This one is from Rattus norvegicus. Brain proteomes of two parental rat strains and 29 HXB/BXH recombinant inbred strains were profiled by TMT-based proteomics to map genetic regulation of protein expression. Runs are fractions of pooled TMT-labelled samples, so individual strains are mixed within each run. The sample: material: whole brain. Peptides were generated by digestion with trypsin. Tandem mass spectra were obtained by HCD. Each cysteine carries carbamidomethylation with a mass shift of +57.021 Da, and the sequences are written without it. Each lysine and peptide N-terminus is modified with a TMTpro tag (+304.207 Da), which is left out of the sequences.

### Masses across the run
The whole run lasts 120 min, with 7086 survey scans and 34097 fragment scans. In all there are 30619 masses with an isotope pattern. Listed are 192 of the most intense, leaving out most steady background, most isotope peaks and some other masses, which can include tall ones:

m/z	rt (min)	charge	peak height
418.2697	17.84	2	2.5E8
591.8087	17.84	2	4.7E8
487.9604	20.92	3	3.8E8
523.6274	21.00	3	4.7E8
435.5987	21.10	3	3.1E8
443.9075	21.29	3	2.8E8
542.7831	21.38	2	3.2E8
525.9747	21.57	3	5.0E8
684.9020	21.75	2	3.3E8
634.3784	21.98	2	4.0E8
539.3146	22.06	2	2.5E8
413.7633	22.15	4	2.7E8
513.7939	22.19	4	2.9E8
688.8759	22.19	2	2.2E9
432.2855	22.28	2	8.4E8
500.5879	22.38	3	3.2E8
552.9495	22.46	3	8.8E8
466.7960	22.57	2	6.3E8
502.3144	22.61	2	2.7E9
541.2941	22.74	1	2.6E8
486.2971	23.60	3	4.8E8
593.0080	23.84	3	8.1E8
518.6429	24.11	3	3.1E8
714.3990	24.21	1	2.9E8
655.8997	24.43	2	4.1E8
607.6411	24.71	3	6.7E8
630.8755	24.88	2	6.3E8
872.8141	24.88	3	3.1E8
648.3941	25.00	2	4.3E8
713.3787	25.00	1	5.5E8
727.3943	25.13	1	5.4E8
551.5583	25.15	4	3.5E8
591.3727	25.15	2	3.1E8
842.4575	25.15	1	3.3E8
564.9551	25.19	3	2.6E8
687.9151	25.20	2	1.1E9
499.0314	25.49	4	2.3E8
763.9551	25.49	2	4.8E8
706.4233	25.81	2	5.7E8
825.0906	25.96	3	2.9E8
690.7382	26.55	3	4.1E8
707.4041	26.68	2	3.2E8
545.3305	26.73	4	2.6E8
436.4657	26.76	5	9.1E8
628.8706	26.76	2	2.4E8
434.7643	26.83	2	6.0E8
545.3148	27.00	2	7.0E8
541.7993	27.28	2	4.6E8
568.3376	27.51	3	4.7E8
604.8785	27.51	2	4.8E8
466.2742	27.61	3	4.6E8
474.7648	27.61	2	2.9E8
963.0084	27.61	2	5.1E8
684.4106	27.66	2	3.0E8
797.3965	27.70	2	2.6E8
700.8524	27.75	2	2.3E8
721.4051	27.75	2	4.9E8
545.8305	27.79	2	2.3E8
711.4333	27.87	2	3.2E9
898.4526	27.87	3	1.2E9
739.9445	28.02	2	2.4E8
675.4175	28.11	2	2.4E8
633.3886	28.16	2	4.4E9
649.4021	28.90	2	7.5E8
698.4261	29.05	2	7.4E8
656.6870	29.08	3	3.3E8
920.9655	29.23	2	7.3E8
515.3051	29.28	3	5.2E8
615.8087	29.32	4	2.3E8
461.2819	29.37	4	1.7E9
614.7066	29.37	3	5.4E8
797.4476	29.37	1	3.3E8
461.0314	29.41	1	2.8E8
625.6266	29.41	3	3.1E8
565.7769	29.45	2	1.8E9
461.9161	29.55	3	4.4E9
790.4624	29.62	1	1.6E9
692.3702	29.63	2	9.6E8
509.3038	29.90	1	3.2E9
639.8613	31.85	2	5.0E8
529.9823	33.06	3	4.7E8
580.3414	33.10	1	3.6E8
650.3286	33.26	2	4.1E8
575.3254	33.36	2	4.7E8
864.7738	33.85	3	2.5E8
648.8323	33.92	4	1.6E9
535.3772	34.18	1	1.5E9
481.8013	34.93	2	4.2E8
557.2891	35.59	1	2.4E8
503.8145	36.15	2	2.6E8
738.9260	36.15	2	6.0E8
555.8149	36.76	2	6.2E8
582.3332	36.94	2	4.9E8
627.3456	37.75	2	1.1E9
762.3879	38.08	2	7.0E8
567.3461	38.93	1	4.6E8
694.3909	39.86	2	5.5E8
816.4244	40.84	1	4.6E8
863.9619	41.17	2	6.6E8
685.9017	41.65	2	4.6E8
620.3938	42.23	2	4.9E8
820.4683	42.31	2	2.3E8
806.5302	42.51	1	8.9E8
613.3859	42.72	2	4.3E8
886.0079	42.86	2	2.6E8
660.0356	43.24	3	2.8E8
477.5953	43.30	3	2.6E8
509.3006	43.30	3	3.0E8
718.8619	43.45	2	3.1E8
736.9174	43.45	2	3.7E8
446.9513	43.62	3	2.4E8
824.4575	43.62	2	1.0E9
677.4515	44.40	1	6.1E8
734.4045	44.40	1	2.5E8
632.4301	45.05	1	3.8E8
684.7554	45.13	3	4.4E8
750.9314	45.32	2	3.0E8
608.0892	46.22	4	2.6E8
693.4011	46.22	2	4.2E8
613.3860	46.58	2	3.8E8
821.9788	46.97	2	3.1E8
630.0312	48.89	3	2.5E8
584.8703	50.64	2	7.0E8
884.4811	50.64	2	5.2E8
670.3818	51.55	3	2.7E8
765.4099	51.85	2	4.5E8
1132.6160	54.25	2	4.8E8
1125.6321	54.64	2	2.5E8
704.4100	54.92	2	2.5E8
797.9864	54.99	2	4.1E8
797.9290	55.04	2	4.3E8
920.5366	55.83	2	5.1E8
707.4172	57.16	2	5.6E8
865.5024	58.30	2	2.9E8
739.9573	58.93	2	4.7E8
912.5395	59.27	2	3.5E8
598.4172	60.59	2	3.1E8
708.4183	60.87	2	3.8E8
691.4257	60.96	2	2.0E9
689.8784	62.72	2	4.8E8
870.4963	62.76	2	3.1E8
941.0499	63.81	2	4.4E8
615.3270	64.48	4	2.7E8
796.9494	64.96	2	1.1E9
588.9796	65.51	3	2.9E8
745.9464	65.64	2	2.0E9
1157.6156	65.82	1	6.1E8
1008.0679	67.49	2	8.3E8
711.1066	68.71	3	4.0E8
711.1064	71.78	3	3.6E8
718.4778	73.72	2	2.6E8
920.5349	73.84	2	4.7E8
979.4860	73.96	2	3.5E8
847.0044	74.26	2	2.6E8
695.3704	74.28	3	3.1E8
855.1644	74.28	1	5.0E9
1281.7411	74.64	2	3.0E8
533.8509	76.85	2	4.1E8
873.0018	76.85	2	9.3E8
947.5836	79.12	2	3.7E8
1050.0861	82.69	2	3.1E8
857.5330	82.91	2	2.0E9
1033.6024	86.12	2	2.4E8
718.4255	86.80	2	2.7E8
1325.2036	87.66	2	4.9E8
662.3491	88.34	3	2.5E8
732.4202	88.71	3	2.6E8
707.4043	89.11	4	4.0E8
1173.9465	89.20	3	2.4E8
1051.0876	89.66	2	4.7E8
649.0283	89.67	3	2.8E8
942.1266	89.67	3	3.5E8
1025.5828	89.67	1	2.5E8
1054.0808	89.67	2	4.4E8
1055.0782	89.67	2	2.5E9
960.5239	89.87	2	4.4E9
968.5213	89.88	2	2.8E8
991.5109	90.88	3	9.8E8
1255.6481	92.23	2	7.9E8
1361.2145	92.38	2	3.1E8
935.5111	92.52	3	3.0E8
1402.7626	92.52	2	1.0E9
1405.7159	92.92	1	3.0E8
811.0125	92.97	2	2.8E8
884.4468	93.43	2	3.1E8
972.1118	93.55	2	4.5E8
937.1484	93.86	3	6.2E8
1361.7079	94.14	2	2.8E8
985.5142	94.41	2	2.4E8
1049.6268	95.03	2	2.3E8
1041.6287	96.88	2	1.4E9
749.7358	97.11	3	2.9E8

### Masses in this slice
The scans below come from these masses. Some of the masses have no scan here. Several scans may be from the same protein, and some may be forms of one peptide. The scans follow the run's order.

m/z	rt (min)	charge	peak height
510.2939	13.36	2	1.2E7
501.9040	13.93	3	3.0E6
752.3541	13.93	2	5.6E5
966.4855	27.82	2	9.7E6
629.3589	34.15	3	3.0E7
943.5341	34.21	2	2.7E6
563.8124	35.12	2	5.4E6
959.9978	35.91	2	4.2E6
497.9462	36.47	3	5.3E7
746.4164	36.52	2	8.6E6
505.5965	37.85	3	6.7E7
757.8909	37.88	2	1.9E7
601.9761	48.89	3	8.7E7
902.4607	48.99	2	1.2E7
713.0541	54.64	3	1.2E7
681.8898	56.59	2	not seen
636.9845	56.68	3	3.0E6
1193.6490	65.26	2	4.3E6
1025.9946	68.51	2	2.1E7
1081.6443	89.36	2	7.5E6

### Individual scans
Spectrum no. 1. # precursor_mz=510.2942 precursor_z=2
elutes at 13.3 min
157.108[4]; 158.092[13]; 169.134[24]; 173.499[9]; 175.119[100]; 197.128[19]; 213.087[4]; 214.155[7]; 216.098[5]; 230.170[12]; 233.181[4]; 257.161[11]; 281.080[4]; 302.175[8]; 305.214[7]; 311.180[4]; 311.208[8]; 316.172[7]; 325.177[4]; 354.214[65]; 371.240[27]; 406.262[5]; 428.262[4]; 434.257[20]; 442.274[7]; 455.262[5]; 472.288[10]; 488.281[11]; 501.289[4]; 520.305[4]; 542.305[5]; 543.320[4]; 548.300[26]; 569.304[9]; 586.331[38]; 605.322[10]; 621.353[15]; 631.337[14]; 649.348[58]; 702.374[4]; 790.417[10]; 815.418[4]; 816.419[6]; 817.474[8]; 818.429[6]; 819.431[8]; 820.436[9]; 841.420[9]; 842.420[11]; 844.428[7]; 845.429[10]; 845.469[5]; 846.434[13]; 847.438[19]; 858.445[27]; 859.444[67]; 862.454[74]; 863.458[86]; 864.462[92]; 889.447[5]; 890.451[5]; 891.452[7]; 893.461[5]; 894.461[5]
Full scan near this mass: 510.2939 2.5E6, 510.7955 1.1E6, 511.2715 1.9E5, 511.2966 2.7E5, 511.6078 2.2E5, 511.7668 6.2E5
Peak assignments:
y1-H2O+: 157.108
y1-NH3+: 158.092
y1+: 175.119
int(GSA): 216.098
y2-NH3+: 257.161
intact tag: 305.214
y3-NH3+: 354.214
y3+: 371.240
a1+: 406.262
b1+: 434.257
y4+: 442.274
p-H2O++: 501.289
y6-NH3+: 569.304
y6+: 586.331
a4+: 621.353
b4-H2O+: 631.337
b4+: 649.348
a6+: 817.474
b6+: 845.469
Putative peptide: EGSAPVR, probability 70%

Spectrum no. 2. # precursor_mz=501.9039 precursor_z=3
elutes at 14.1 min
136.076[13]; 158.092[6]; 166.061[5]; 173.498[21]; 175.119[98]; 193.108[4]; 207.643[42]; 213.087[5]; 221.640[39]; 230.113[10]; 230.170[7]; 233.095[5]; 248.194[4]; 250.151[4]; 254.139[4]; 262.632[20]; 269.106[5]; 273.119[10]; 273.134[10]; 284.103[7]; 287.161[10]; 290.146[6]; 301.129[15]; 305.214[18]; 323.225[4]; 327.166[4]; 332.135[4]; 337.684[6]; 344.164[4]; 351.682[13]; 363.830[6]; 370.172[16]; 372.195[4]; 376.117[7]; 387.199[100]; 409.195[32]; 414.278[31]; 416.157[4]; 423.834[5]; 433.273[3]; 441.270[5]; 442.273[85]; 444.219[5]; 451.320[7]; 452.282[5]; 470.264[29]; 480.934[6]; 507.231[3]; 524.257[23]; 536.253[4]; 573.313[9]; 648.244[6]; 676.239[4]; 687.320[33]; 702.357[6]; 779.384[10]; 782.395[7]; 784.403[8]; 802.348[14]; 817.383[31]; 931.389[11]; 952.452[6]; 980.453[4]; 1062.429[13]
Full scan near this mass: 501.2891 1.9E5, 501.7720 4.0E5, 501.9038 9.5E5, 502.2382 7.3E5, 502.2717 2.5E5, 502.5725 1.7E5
Peak assignments:
imm Y: 136.076
y1-NH3+: 158.092
y1+: 175.119
int(PD): 213.087
b1++: 221.640
y4++: 262.632
y2-NH3+: 273.119
int(YH-CO): 273.134
b2++: 287.161
y2+: 290.146
int(YH): 301.129
intact tag: 305.214
y5++: 344.164
b3++: 351.682
y3-NH3+: 370.172
int(MED): 376.117
y3+: 387.199
b4++: 409.195
a1+: 414.278
int(DYH): 416.157
b1+: 442.273
y4-NH3+: 507.231
y4+: 524.257
b2+: 573.313
y5+: 687.320
b3+: 702.357
y6+: 802.348
b4+: 817.383
y7+: 931.389
a5+: 952.452
b5+: 980.453
y8+: 1062.429
Putative peptide: HMEDYHPDR, probability 99%
Source protein: Rho guanine nucleotide exchange factor 7 (Arhgef7, O55043)

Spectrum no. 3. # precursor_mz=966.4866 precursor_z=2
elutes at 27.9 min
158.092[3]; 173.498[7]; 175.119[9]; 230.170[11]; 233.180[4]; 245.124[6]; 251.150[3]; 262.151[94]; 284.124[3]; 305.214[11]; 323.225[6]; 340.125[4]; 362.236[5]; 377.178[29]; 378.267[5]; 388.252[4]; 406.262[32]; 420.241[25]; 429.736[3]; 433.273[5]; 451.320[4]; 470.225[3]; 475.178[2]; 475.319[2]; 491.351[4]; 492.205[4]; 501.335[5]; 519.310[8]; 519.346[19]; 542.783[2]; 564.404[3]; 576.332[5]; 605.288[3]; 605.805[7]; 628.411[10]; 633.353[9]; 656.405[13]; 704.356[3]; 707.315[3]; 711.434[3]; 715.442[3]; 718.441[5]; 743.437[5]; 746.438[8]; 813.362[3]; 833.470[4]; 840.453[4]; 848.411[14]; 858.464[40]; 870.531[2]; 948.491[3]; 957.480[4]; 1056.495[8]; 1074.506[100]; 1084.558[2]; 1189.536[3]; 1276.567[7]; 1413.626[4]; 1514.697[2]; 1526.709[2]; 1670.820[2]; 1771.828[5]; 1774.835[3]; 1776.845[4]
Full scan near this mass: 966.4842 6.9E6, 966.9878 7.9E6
Peak assignments:
y1-NH3+: 158.092
y1+: 175.119
y2-NH3+: 245.124
int(LH): 251.150
y2+: 262.151
int(PEG): 284.124
intact tag: 305.214
int(HSD): 340.125
y3+: 377.178
a1+: 378.267
b1+: 406.262
int(PEGSV): 470.225
y4-NH3+: 475.178
a2+: 491.351
y4+: 492.205
b2-H2O+: 501.335
b2+: 519.346
b7++: 542.783
y5+: 605.288
b9-H2O++: 605.805
a3+: 628.411
b3+: 656.405
y6+: 704.356
y13++: 707.315
a4+: 715.442
b4+: 743.437
b5-H2O+: 840.453
y8+: 848.411
b5+: 858.464
p-H2O++: 957.480
y10-H2O+: 1056.495
y10+: 1074.506
b7+: 1084.558
y11+: 1189.536
y12+: 1276.567
y13+: 1413.626
y14+: 1526.709
b13+: 1670.820
Putative peptide: TLHSDPEGSVIDDSR, probability 99%
Source protein: AH receptor-interacting protein (Aip, Q5FWY5)

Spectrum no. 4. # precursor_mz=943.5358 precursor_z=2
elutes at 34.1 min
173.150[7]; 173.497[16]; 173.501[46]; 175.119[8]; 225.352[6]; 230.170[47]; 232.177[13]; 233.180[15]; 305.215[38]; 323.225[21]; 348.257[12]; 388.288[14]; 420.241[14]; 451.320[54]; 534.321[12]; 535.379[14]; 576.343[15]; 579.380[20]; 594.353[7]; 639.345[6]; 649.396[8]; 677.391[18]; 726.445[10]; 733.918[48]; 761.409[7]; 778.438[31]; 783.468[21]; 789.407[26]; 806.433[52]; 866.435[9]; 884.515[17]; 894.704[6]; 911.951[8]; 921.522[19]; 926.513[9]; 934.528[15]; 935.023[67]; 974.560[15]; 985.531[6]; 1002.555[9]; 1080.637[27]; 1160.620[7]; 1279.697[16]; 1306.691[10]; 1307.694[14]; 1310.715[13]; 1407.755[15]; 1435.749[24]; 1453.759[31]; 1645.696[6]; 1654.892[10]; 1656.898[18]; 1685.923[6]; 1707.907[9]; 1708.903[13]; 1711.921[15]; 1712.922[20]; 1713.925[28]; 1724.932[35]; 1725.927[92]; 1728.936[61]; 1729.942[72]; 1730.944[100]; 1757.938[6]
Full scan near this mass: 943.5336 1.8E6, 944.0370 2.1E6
Peak assignments:
intact tag: 305.215
b1+: 420.241
y1+: 451.320
b2+: 576.343
y2+: 579.380
a3+: 649.396
b3+: 677.391
y3+: 726.445
y10++: 733.918
a4+: 778.438
y4+: 783.468
b4-NH3+: 789.407
b4+: 806.433
y5+: 884.515
p-H2O++: 934.528
p-NH3++: 935.023
a6+: 974.560
b6-NH3+: 985.531
b6+: 1002.555
y7+: 1080.637
b8+: 1160.620
a9+: 1279.697
b9+: 1307.694
a10+: 1407.755
b10+: 1435.749
Putative peptide: DRTEPVTGFQK, probability 99%
Source protein: Dihydrolipoamide acetyltransferase component of pyruvate dehydrogenase complex (Dbt, F7EMY8)

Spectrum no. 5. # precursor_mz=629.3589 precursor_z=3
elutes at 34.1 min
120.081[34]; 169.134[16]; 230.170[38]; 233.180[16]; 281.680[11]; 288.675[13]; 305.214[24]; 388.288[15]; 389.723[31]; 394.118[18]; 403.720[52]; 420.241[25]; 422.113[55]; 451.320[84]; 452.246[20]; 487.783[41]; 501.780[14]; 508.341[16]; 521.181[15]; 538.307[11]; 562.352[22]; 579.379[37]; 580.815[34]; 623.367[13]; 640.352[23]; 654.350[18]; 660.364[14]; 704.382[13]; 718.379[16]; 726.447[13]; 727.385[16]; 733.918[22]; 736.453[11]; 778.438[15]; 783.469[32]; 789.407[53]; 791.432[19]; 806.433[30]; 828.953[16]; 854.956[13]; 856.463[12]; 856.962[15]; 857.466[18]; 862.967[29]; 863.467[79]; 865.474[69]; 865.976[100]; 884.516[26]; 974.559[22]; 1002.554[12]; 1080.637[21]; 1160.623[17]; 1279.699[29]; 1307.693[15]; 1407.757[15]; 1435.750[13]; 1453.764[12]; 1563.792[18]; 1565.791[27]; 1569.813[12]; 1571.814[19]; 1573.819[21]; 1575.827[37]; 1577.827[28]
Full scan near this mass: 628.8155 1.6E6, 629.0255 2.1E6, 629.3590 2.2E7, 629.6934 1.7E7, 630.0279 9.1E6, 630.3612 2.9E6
Same neutral mass as scan 4, at another charge and at about the same time. Shared peaks include that scan's b10+, y1+, y2+, y3+, y4+, y5+, y7+ and y10++.
Peak assignments:
imm F: 120.081
y2-NH3++: 281.680
b2++: 288.675
intact tag: 305.214
b4++: 403.720
b1+: 420.241
y1+: 451.320
b5++: 452.246
b6++: 501.780
y2-NH3+: 562.352
y2+: 579.379
b8++: 580.815
b9++: 654.350
b3-NH3+: 660.364
b10++: 718.379
y3+: 726.447
y10++: 733.918
a4+: 778.438
y4+: 783.469
b4-NH3+: 789.407
b4+: 806.433
y5+: 884.516
a6+: 974.559
b6+: 1002.554
y7+: 1080.637
b8+: 1160.623
a9+: 1279.699
b9+: 1307.693
a10+: 1407.757
b10+: 1435.750
Putative peptide: DRTEPVTGFQK, probability 99%
Source protein: Dihydrolipoamide acetyltransferase component of pyruvate dehydrogenase complex (Dbt, F7EMY8)

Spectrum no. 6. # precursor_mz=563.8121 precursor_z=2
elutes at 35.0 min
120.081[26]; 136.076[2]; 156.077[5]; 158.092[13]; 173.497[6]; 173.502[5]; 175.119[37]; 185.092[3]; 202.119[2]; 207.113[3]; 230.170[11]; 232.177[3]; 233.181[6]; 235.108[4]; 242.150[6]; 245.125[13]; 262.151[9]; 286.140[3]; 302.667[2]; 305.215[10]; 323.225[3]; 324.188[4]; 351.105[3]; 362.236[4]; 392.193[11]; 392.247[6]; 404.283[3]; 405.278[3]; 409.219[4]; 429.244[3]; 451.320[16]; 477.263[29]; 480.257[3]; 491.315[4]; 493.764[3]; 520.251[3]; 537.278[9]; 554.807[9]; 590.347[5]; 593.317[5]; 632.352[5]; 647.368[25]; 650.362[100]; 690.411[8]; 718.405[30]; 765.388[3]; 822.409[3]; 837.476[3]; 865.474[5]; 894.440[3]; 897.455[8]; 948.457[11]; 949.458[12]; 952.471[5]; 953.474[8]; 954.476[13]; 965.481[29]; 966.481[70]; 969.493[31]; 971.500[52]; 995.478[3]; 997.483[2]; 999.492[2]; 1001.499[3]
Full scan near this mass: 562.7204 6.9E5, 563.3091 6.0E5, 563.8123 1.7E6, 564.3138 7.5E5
Peak assignments:
imm F: 120.081
y1-NH3+: 158.092
y1+: 175.119
int(FS-CO): 207.113
int(FS): 235.108
int(LGA): 242.150
y2-NH3+: 245.125
y2+: 262.151
int(DLG): 286.140
intact tag: 305.215
b1+: 362.236
y3-NH3+: 392.193
y3+: 409.219
b2+: 477.263
y4+: 480.257
y5-NH3+: 520.251
y5+: 537.278
p-H2O++: 554.807
b3+: 590.347
y6-H2O+: 632.352
b4+: 647.368
y6+: 650.362
a5+: 690.411
b5+: 718.405
y7+: 765.388
a6+: 837.476
b6+: 865.474
Putative peptide: GDLGAFSR, probability 99%
Source protein: Peptidyl-prolyl cis-trans isomerase (Pin1, B0BNL2)

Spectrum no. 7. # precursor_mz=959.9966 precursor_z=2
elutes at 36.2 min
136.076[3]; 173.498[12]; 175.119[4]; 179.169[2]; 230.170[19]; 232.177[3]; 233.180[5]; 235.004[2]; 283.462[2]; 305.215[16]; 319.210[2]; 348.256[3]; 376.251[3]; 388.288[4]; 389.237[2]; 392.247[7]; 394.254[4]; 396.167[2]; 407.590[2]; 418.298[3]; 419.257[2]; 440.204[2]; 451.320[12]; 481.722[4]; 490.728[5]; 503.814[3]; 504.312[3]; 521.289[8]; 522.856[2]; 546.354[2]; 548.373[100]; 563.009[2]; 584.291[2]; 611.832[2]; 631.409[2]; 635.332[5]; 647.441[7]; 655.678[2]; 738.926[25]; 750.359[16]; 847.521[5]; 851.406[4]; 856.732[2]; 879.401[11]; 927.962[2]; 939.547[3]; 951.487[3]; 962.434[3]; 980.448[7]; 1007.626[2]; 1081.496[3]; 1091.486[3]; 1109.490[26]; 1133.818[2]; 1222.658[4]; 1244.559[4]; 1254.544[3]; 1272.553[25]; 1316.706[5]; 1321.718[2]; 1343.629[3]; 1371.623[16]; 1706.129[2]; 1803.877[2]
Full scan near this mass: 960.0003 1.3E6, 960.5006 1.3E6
Peak assignments:
imm Y: 136.076
intact tag: 305.215
b1+: 392.247
y1+: 451.320
b2+: 521.289
y2+: 548.373
b3+: 635.332
y3+: 647.441
b4+: 750.359
a5+: 851.406
b5+: 879.401
y5+: 939.547
p-NH3++: 951.487
b6-H2O+: 962.434
b6+: 980.448
a7+: 1081.496
b7-H2O+: 1091.486
b7+: 1109.490
a8+: 1244.559
b8-H2O+: 1254.544
b8+: 1272.553
a9+: 1343.629
b9+: 1371.623
Putative peptide: SENDETEYVPK, probability 99%
Source protein: Transferrin receptor protein 1 (Tfrc, Q99376)

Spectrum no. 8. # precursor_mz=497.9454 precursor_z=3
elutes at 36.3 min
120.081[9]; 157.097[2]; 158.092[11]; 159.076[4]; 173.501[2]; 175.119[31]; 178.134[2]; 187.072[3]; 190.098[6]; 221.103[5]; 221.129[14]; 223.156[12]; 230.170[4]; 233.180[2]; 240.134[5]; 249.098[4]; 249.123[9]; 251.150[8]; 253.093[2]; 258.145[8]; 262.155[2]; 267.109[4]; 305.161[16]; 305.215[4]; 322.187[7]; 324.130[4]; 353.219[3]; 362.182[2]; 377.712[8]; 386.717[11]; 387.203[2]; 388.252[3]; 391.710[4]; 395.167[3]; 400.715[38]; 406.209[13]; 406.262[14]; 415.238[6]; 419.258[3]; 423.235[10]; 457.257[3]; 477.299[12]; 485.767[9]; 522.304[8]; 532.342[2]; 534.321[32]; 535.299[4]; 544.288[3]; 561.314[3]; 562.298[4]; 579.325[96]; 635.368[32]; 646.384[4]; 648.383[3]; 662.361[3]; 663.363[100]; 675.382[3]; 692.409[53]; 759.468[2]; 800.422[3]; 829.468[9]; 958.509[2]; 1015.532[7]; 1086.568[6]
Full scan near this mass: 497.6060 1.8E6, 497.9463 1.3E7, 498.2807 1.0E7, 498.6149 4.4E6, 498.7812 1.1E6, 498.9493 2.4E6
Peak assignments:
imm F: 120.081
int(GV): 157.097
y1-NH3+: 158.092
int(GE-CO): 159.076
y1+: 175.119
int(GE): 187.072
int(TF-CO): 221.129
int(HL-CO): 223.156
int(GVT-H2O): 240.134
int(EH-H2O): 249.098
int(TF): 249.123
int(HL): 251.150
int(GVT): 258.145
int(EH): 267.109
y2-NH3+: 305.161
intact tag: 305.215
y2+: 322.187
int(GEH): 324.130
b5-H2O++: 391.710
int(AGEH): 395.167
b5++: 400.715
y3-NH3+: 406.209
b1+: 406.262
y7++: 415.238
y3+: 423.235
b6++: 457.257
b2+: 477.299
b7++: 485.767
y4+: 522.304
b3+: 534.321
b8++: 535.299
y5-H2O+: 561.314
y5-NH3+: 562.298
y5+: 579.325
a4+: 635.368
b4+: 663.363
y6-NH3+: 675.382
y6+: 692.409
b5+: 800.422
y7+: 829.468
y8+: 958.509
y9+: 1015.532
y10+: 1086.568
Putative peptide: TAGEHLGVTFR, probability 99%
Source protein: MAGUK p55 subfamily member 2 (Mpp2, D3ZAA9)

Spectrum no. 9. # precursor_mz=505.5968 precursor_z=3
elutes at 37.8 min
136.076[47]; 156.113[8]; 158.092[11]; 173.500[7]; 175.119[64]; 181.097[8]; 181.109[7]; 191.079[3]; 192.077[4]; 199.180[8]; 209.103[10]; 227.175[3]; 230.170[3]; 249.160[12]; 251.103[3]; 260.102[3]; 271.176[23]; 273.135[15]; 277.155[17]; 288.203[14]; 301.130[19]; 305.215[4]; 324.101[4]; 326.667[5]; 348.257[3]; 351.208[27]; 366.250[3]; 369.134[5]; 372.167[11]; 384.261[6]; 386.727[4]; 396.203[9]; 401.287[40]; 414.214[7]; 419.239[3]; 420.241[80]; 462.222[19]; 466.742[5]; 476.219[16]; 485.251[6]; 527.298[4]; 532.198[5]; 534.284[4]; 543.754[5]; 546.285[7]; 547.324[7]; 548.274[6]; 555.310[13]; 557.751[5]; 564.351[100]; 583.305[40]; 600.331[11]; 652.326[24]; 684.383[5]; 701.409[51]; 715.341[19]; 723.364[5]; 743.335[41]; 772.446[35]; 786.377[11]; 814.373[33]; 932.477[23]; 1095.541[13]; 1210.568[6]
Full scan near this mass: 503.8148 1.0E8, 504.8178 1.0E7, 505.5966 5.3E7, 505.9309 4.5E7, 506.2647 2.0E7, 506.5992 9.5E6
Peak assignments:
imm Y: 136.076
y1-NH3+: 158.092
y1+: 175.119
int(AH-CO): 181.109
int(LI-CO): 199.180
int(AH): 209.103
int(LI): 227.175
int(YL-CO): 249.160
y2-NH3+: 271.176
int(HY-CO): 273.135
int(YL): 277.155
y2+: 288.203
int(HY): 301.130
intact tag: 305.215
int(YC): 324.101
y5++: 351.208
int(CAH): 369.134
int(AHY): 372.167
y3-NH3+: 384.261
y6++: 386.727
y3+: 401.287
int(HYL): 414.214
b1+: 420.241
y7++: 466.742
b5++: 476.219
int(AHYL): 485.251
int(HYLI): 527.298
int(YCAH): 532.198
y4-NH3+: 547.324
y8++: 548.274
a2+: 555.310
b6++: 557.751
y4+: 564.351
b2+: 583.305
y5-NH3+: 684.383
y5+: 701.409
a3+: 715.341
b3+: 743.335
y6+: 772.446
a4+: 786.377
b4+: 814.373
y7+: 932.477
y8+: 1095.541
Putative peptide: DYCAHYLIR, probability 99%
Source protein: NADH dehydrogenase [ubiquinone] 1 beta subcomplex subunit 7 (Ndufb7, D3ZLT1)

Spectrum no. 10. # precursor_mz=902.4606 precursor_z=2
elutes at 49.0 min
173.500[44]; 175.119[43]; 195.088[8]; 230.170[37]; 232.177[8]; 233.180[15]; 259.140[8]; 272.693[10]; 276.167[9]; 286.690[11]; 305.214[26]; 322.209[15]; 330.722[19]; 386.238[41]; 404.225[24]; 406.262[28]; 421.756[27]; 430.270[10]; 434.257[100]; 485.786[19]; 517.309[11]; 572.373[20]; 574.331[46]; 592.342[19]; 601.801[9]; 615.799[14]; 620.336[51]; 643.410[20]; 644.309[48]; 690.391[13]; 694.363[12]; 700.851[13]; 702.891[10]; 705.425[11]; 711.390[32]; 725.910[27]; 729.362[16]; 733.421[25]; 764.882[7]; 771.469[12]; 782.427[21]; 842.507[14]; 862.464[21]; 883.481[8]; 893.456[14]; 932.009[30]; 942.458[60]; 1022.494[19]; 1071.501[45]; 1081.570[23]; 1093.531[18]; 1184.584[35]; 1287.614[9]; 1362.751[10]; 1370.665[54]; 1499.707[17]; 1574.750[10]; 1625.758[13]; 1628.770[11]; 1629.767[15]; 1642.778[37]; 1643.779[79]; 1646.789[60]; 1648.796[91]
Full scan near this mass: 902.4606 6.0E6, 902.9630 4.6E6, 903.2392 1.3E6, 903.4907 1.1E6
Peak assignments:
y1+: 175.119
int(HG): 195.088
y2-NH3+: 259.140
y2+: 276.167
intact tag: 305.214
y4+: 404.225
a1+: 406.262
b1+: 434.257
y5+: 517.309
y6+: 574.331
a2+: 592.342
b7++: 615.799
b2+: 620.336
b8++: 644.309
y7-NH3+: 694.363
b9++: 700.851
a3+: 705.425
y7+: 711.390
b10++: 729.362
b3+: 733.421
b11++: 764.882
y8+: 782.427
b4+: 862.464
p-H2O++: 893.456
y9+: 942.458
b5+: 1022.494
y10+: 1071.501
b6+: 1093.531
y11+: 1184.584
b8+: 1287.614
y12+: 1370.665
Putative peptide: EWIECAHGIGATR, probability 99%
Source protein: NADH dehydrogenase [ubiquinone] iron-sulfur protein 5 (rCG_31129, A6IS32)

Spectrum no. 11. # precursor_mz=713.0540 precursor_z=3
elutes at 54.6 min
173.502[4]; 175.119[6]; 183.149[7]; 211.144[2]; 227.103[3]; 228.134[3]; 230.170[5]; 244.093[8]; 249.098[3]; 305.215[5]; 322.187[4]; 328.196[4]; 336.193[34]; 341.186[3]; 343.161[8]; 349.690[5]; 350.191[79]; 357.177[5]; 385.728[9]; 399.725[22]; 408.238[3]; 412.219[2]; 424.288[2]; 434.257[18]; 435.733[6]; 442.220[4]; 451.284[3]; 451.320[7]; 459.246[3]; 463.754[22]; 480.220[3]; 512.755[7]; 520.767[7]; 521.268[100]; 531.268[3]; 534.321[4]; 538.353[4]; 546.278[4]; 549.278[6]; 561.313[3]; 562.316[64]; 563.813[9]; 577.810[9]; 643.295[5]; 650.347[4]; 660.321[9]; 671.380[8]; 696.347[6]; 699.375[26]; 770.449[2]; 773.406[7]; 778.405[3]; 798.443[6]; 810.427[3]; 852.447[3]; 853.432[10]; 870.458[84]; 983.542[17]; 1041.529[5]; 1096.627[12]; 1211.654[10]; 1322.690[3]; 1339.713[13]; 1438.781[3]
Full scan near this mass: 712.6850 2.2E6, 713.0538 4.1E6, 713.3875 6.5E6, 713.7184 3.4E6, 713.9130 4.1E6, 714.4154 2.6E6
Peak assignments:
y1+: 175.119
int(IP-CO): 183.149
int(IP): 211.144
int(VQ): 228.134
int(QD): 244.093
intact tag: 305.215
y2+: 322.187
b3-H2O++: 341.186
int(VQD): 343.161
b3++: 350.191
int(QDI): 357.177
b4++: 399.725
int(PINS): 412.219
b1+: 434.257
y7++: 435.733
y3-NH3+: 442.220
y3+: 459.246
b5++: 463.754
int(HVQD): 480.220
b6-NH3++: 512.755
b6++: 521.268
a2+: 534.321
y4+: 546.278
int(PINSH): 549.278
b2+: 562.316
b7++: 577.810
y5-NH3+: 643.295
y5+: 660.321
a3+: 671.380
int(PINSHF): 696.347
b3+: 699.375
a4+: 770.449
y6+: 773.406
b4+: 798.443
y14++: 852.447
y7-NH3+: 853.432
y7+: 870.458
y8+: 983.542
b6+: 1041.529
y9+: 1096.627
y10+: 1211.654
y11-NH3+: 1322.690
y11+: 1339.713
y12+: 1438.781
Putative peptide: EQHVQDIIPINSHFR, probability 99%
Source protein: Inositol polyphosphate 5-phosphatase OCRL (Ocrl, D3ZGS3)

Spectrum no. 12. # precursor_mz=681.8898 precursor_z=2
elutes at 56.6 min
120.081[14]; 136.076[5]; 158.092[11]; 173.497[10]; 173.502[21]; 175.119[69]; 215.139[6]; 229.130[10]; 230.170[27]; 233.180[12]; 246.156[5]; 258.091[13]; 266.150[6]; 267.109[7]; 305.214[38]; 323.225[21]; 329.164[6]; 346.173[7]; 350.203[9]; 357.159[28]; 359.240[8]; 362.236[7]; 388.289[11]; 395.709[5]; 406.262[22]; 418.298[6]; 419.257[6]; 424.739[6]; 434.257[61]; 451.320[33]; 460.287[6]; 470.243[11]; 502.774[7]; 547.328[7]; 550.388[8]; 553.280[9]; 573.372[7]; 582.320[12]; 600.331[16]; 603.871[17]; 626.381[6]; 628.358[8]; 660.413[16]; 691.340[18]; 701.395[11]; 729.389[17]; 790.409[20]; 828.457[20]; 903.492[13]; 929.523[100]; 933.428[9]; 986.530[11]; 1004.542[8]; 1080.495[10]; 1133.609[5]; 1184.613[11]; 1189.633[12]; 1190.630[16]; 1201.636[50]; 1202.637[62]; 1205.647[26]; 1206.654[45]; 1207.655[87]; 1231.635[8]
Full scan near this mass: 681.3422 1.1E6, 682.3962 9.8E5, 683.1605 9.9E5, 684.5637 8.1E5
Peak assignments:
y1-NH3+: 158.092
y1+: 175.119
y2-NH3+: 229.130
y2+: 246.156
intact tag: 305.214
int(PCV): 357.159
y3+: 359.240
a1+: 406.262
b1+: 434.257
y4+: 460.287
int(PCVL): 470.243
y5+: 573.372
b3+: 691.340
b4+: 790.409
b5+: 903.492
y8+: 929.523
b6-H2O+: 986.530
b6+: 1004.542
Putative peptide: EPCVLTLAR, probability 99%
Source protein: Inositol polyphosphate 5-phosphatase OCRL (Ocrl, D3ZGS3)

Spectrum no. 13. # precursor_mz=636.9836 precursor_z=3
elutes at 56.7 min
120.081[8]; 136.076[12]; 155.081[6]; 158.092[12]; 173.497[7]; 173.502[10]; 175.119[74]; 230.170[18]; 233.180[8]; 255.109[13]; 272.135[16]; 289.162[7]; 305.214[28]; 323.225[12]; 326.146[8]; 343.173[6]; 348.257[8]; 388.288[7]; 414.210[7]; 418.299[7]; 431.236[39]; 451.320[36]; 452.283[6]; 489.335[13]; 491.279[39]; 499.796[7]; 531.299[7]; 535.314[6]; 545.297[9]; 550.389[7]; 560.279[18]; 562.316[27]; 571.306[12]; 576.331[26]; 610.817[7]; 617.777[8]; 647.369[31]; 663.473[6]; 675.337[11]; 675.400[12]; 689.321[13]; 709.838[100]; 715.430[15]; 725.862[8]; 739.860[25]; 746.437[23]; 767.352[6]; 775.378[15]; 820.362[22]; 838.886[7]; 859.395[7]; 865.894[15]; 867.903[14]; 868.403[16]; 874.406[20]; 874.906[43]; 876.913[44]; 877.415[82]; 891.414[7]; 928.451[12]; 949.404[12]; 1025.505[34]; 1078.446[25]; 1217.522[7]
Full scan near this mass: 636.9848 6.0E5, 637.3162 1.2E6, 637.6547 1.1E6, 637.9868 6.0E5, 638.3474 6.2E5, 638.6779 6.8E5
Peak assignments:
y1-NH3+: 158.092
y1+: 175.119
y2-NH3+: 272.135
y2+: 289.162
intact tag: 305.214
y3-NH3+: 343.173
a1+: 348.257
y4-NH3+: 414.210
y4+: 431.236
b2+: 491.279
b7++: 545.297
y5+: 560.279
b3+: 562.316
b8++: 610.817
y10++: 617.777
b9++: 675.337
b4+: 675.400
y6+: 689.321
y12++: 709.838
b10++: 739.860
y13++: 767.352
b11++: 775.378
y7+: 820.362
y8+: 949.404
y9+: 1078.446
y10-NH3+: 1217.522
Putative peptide: ADALREEMEEAANR, probability 99%
Source protein: Rho GTPase-activating protein 44 (Arhgap44, F1LQX4)

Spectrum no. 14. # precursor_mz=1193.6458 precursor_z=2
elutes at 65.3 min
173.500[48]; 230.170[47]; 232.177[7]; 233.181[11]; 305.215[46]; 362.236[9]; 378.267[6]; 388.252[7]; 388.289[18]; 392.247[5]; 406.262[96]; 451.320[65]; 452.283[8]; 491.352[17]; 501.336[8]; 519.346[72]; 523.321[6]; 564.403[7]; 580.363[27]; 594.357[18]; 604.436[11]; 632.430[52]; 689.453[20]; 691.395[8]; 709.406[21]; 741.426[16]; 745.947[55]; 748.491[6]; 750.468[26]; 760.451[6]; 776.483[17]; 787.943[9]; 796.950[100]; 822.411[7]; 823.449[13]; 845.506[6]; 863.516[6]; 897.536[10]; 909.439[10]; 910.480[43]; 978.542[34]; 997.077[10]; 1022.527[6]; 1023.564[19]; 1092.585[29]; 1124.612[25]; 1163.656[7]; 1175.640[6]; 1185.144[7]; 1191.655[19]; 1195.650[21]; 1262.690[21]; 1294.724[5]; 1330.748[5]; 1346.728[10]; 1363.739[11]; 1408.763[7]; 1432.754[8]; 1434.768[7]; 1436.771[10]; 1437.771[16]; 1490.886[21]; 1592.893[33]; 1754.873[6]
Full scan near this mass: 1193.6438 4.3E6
Peak assignments:
intact tag: 305.215
a1+: 378.267
b1+: 406.262
y1+: 451.320
a2+: 491.352
b2-H2O+: 501.336
b2+: 519.346
y2+: 580.363
a3+: 604.436
b3+: 632.430
b4+: 689.453
y3-H2O+: 691.395
y3+: 709.406
a5+: 748.491
b5+: 776.483
y4+: 823.449
b6-H2O+: 845.506
b6+: 863.516
y5+: 910.480
b7+: 978.542
y6+: 1023.564
b8+: 1092.585
y7+: 1124.612
a9+: 1163.656
p-NH3++: 1185.144
b9+: 1191.655
y8+: 1195.650
b10+: 1262.690
y9+: 1294.724
b11+: 1363.739
y10+: 1408.763
y14+: 1754.873
Putative peptide: TILGSSDNVATLSNEEK, probability 99%
Source protein: Family with sequence similarity 169, member A (Fam169a, A0A8I6G2A6)

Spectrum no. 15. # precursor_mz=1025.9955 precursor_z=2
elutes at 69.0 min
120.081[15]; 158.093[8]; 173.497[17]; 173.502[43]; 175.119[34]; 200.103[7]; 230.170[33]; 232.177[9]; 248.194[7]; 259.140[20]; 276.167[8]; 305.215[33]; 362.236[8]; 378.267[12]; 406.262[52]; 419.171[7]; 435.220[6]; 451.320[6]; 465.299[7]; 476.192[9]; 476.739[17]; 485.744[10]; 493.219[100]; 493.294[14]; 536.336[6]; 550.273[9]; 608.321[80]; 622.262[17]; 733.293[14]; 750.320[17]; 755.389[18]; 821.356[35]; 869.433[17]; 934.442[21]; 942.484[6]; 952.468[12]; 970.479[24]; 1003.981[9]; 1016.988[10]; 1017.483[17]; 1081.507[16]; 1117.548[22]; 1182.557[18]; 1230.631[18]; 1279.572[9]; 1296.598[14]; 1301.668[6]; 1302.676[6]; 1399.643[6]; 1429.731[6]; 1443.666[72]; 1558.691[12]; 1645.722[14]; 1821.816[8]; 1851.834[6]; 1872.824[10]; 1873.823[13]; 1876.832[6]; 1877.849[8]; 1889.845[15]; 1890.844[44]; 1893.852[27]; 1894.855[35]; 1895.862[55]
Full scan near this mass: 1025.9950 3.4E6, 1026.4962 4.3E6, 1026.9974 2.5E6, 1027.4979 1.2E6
Peak assignments:
imm F: 120.081
y1-NH3+: 158.093
y1+: 175.119
int(AQ): 200.103
y2-NH3+: 259.140
y2+: 276.167
intact tag: 305.215
a1+: 378.267
b1+: 406.262
y3-NH3+: 419.171
a2+: 465.299
y4-NH3+: 476.192
y4+: 493.219
b2+: 493.294
b3+: 608.321
y5+: 622.262
y6-NH3+: 733.293
y6+: 750.320
b4+: 755.389
y7+: 821.356
b5+: 869.433
y8+: 934.442
a6+: 942.484
b6-H2O+: 952.468
b6+: 970.479
p-H2O++: 1016.988
p-NH3++: 1017.483
y9+: 1081.507
b7+: 1117.548
y10+: 1182.557
b8+: 1230.631
y11-NH3+: 1279.572
y11+: 1296.598
b9+: 1301.668
b9+ isotope: 1302.676
b10+: 1429.731
y12+: 1443.666
y13+: 1558.691
y14+: 1645.722
Putative peptide: TSDFNTFLAQEGCTR, probability 99%
Source protein: Cysteine and histidine-rich domain-containing protein 1 (Chordc1, D4A4T9)

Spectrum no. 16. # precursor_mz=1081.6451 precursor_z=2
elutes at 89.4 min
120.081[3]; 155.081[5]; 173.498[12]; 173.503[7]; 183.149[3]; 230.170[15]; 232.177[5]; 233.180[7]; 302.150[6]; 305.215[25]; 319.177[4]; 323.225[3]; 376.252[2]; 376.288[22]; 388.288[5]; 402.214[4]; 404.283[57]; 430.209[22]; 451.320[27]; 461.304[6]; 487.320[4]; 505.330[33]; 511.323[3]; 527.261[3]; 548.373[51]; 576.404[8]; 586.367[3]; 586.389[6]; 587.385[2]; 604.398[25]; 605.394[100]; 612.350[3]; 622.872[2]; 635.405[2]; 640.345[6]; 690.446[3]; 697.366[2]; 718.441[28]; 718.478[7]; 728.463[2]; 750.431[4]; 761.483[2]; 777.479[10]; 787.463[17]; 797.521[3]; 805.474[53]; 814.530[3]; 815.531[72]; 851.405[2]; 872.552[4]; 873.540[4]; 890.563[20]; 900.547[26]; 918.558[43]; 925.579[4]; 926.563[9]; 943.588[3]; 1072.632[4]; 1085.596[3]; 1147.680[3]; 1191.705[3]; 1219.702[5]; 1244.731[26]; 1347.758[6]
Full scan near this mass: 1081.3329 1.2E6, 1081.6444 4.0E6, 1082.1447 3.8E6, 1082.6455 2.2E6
Peak assignments:
imm F: 120.081
int(PG): 155.081
int(PGF): 302.150
intact tag: 305.215
a1+: 376.288
b1+: 404.283
int(PGFQ): 430.209
y1+: 451.320
b2-H2O+: 487.320
b2+: 505.330
int(PGFQP): 527.261
y2+: 548.373
a3+: 576.404
b3-H2O+: 586.389
y3-H2O+: 587.385
b3+: 604.398
y3+: 605.394
y9++: 622.872
int(PGFQPI): 640.345
a4+: 690.446
b4+: 718.441
y4+: 718.478
a5+: 777.479
b5-H2O+: 787.463
b5+: 805.474
y5+: 815.531
a6+: 890.563
b6-H2O+: 900.547
b6+: 918.558
y6-NH3+: 926.563
y6+: 943.588
b8+: 1072.632
y8+: 1147.680
a9+: 1191.705
b9+: 1219.702
y9+: 1244.731
b10+: 1347.758
Putative peptide: VTVNSLPGFQPIGPK, probability 99%
Source protein: Purkinje cell protein 2 (Pcp2, A0A8I5ZW35)

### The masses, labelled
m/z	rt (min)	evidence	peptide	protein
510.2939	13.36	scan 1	EGSAPVR (uncertain)	-
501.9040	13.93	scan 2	HMEDYHPDR	Arhgef7
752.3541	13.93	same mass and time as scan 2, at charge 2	HMEDYHPDR	Arhgef7
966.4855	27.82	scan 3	TLHSDPEGSVIDDSR	Aip
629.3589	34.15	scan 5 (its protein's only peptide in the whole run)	DRTEPVTGFQK	Dbt (rests on one peptide)
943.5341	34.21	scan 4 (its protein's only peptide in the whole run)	DRTEPVTGFQK	Dbt (rests on one peptide)
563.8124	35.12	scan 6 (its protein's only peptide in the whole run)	GDLGAFSR	Pin1 (rests on one peptide)
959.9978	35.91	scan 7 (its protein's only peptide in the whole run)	SENDETEYVPK	Tfrc (rests on one peptide)
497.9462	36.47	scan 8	TAGEHLGVTFR	Mpp2
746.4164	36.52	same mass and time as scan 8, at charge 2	TAGEHLGVTFR	Mpp2
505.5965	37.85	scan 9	DYCAHYLIR	Ndufb7
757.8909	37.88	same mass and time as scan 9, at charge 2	DYCAHYLIR	Ndufb7
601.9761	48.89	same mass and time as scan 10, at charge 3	EWIECAHGIGATR	NADH dehydrogenase [ubiquinone] iron-sulfur protein 5 (A6IS32)
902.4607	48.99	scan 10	EWIECAHGIGATR	NADH dehydrogenase [ubiquinone] iron-sulfur protein 5 (A6IS32)
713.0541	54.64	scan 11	EQHVQDIIPINSHFR	Ocrl
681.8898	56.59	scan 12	EPCVLTLAR	Ocrl
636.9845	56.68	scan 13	ADALREEMEEAANR	Arhgap44
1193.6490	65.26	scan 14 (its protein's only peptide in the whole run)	TILGSSDNVATLSNEEK	Fam169a (rests on one peptide)
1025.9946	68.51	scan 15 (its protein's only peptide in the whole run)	TSDFNTFLAQEGCTR	Chordc1 (rests on one peptide)
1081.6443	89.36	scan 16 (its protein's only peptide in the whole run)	VTVNSLPGFQPIGPK	Pcp2 (rests on one peptide)

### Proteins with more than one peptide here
- Scans 11 and 12: 2 peptides of Inositol polyphosphate 5-phosphatase OCRL (Ocrl, D3ZGS3). These scans cover residues 29-37 and 52-66 of its 902 residues.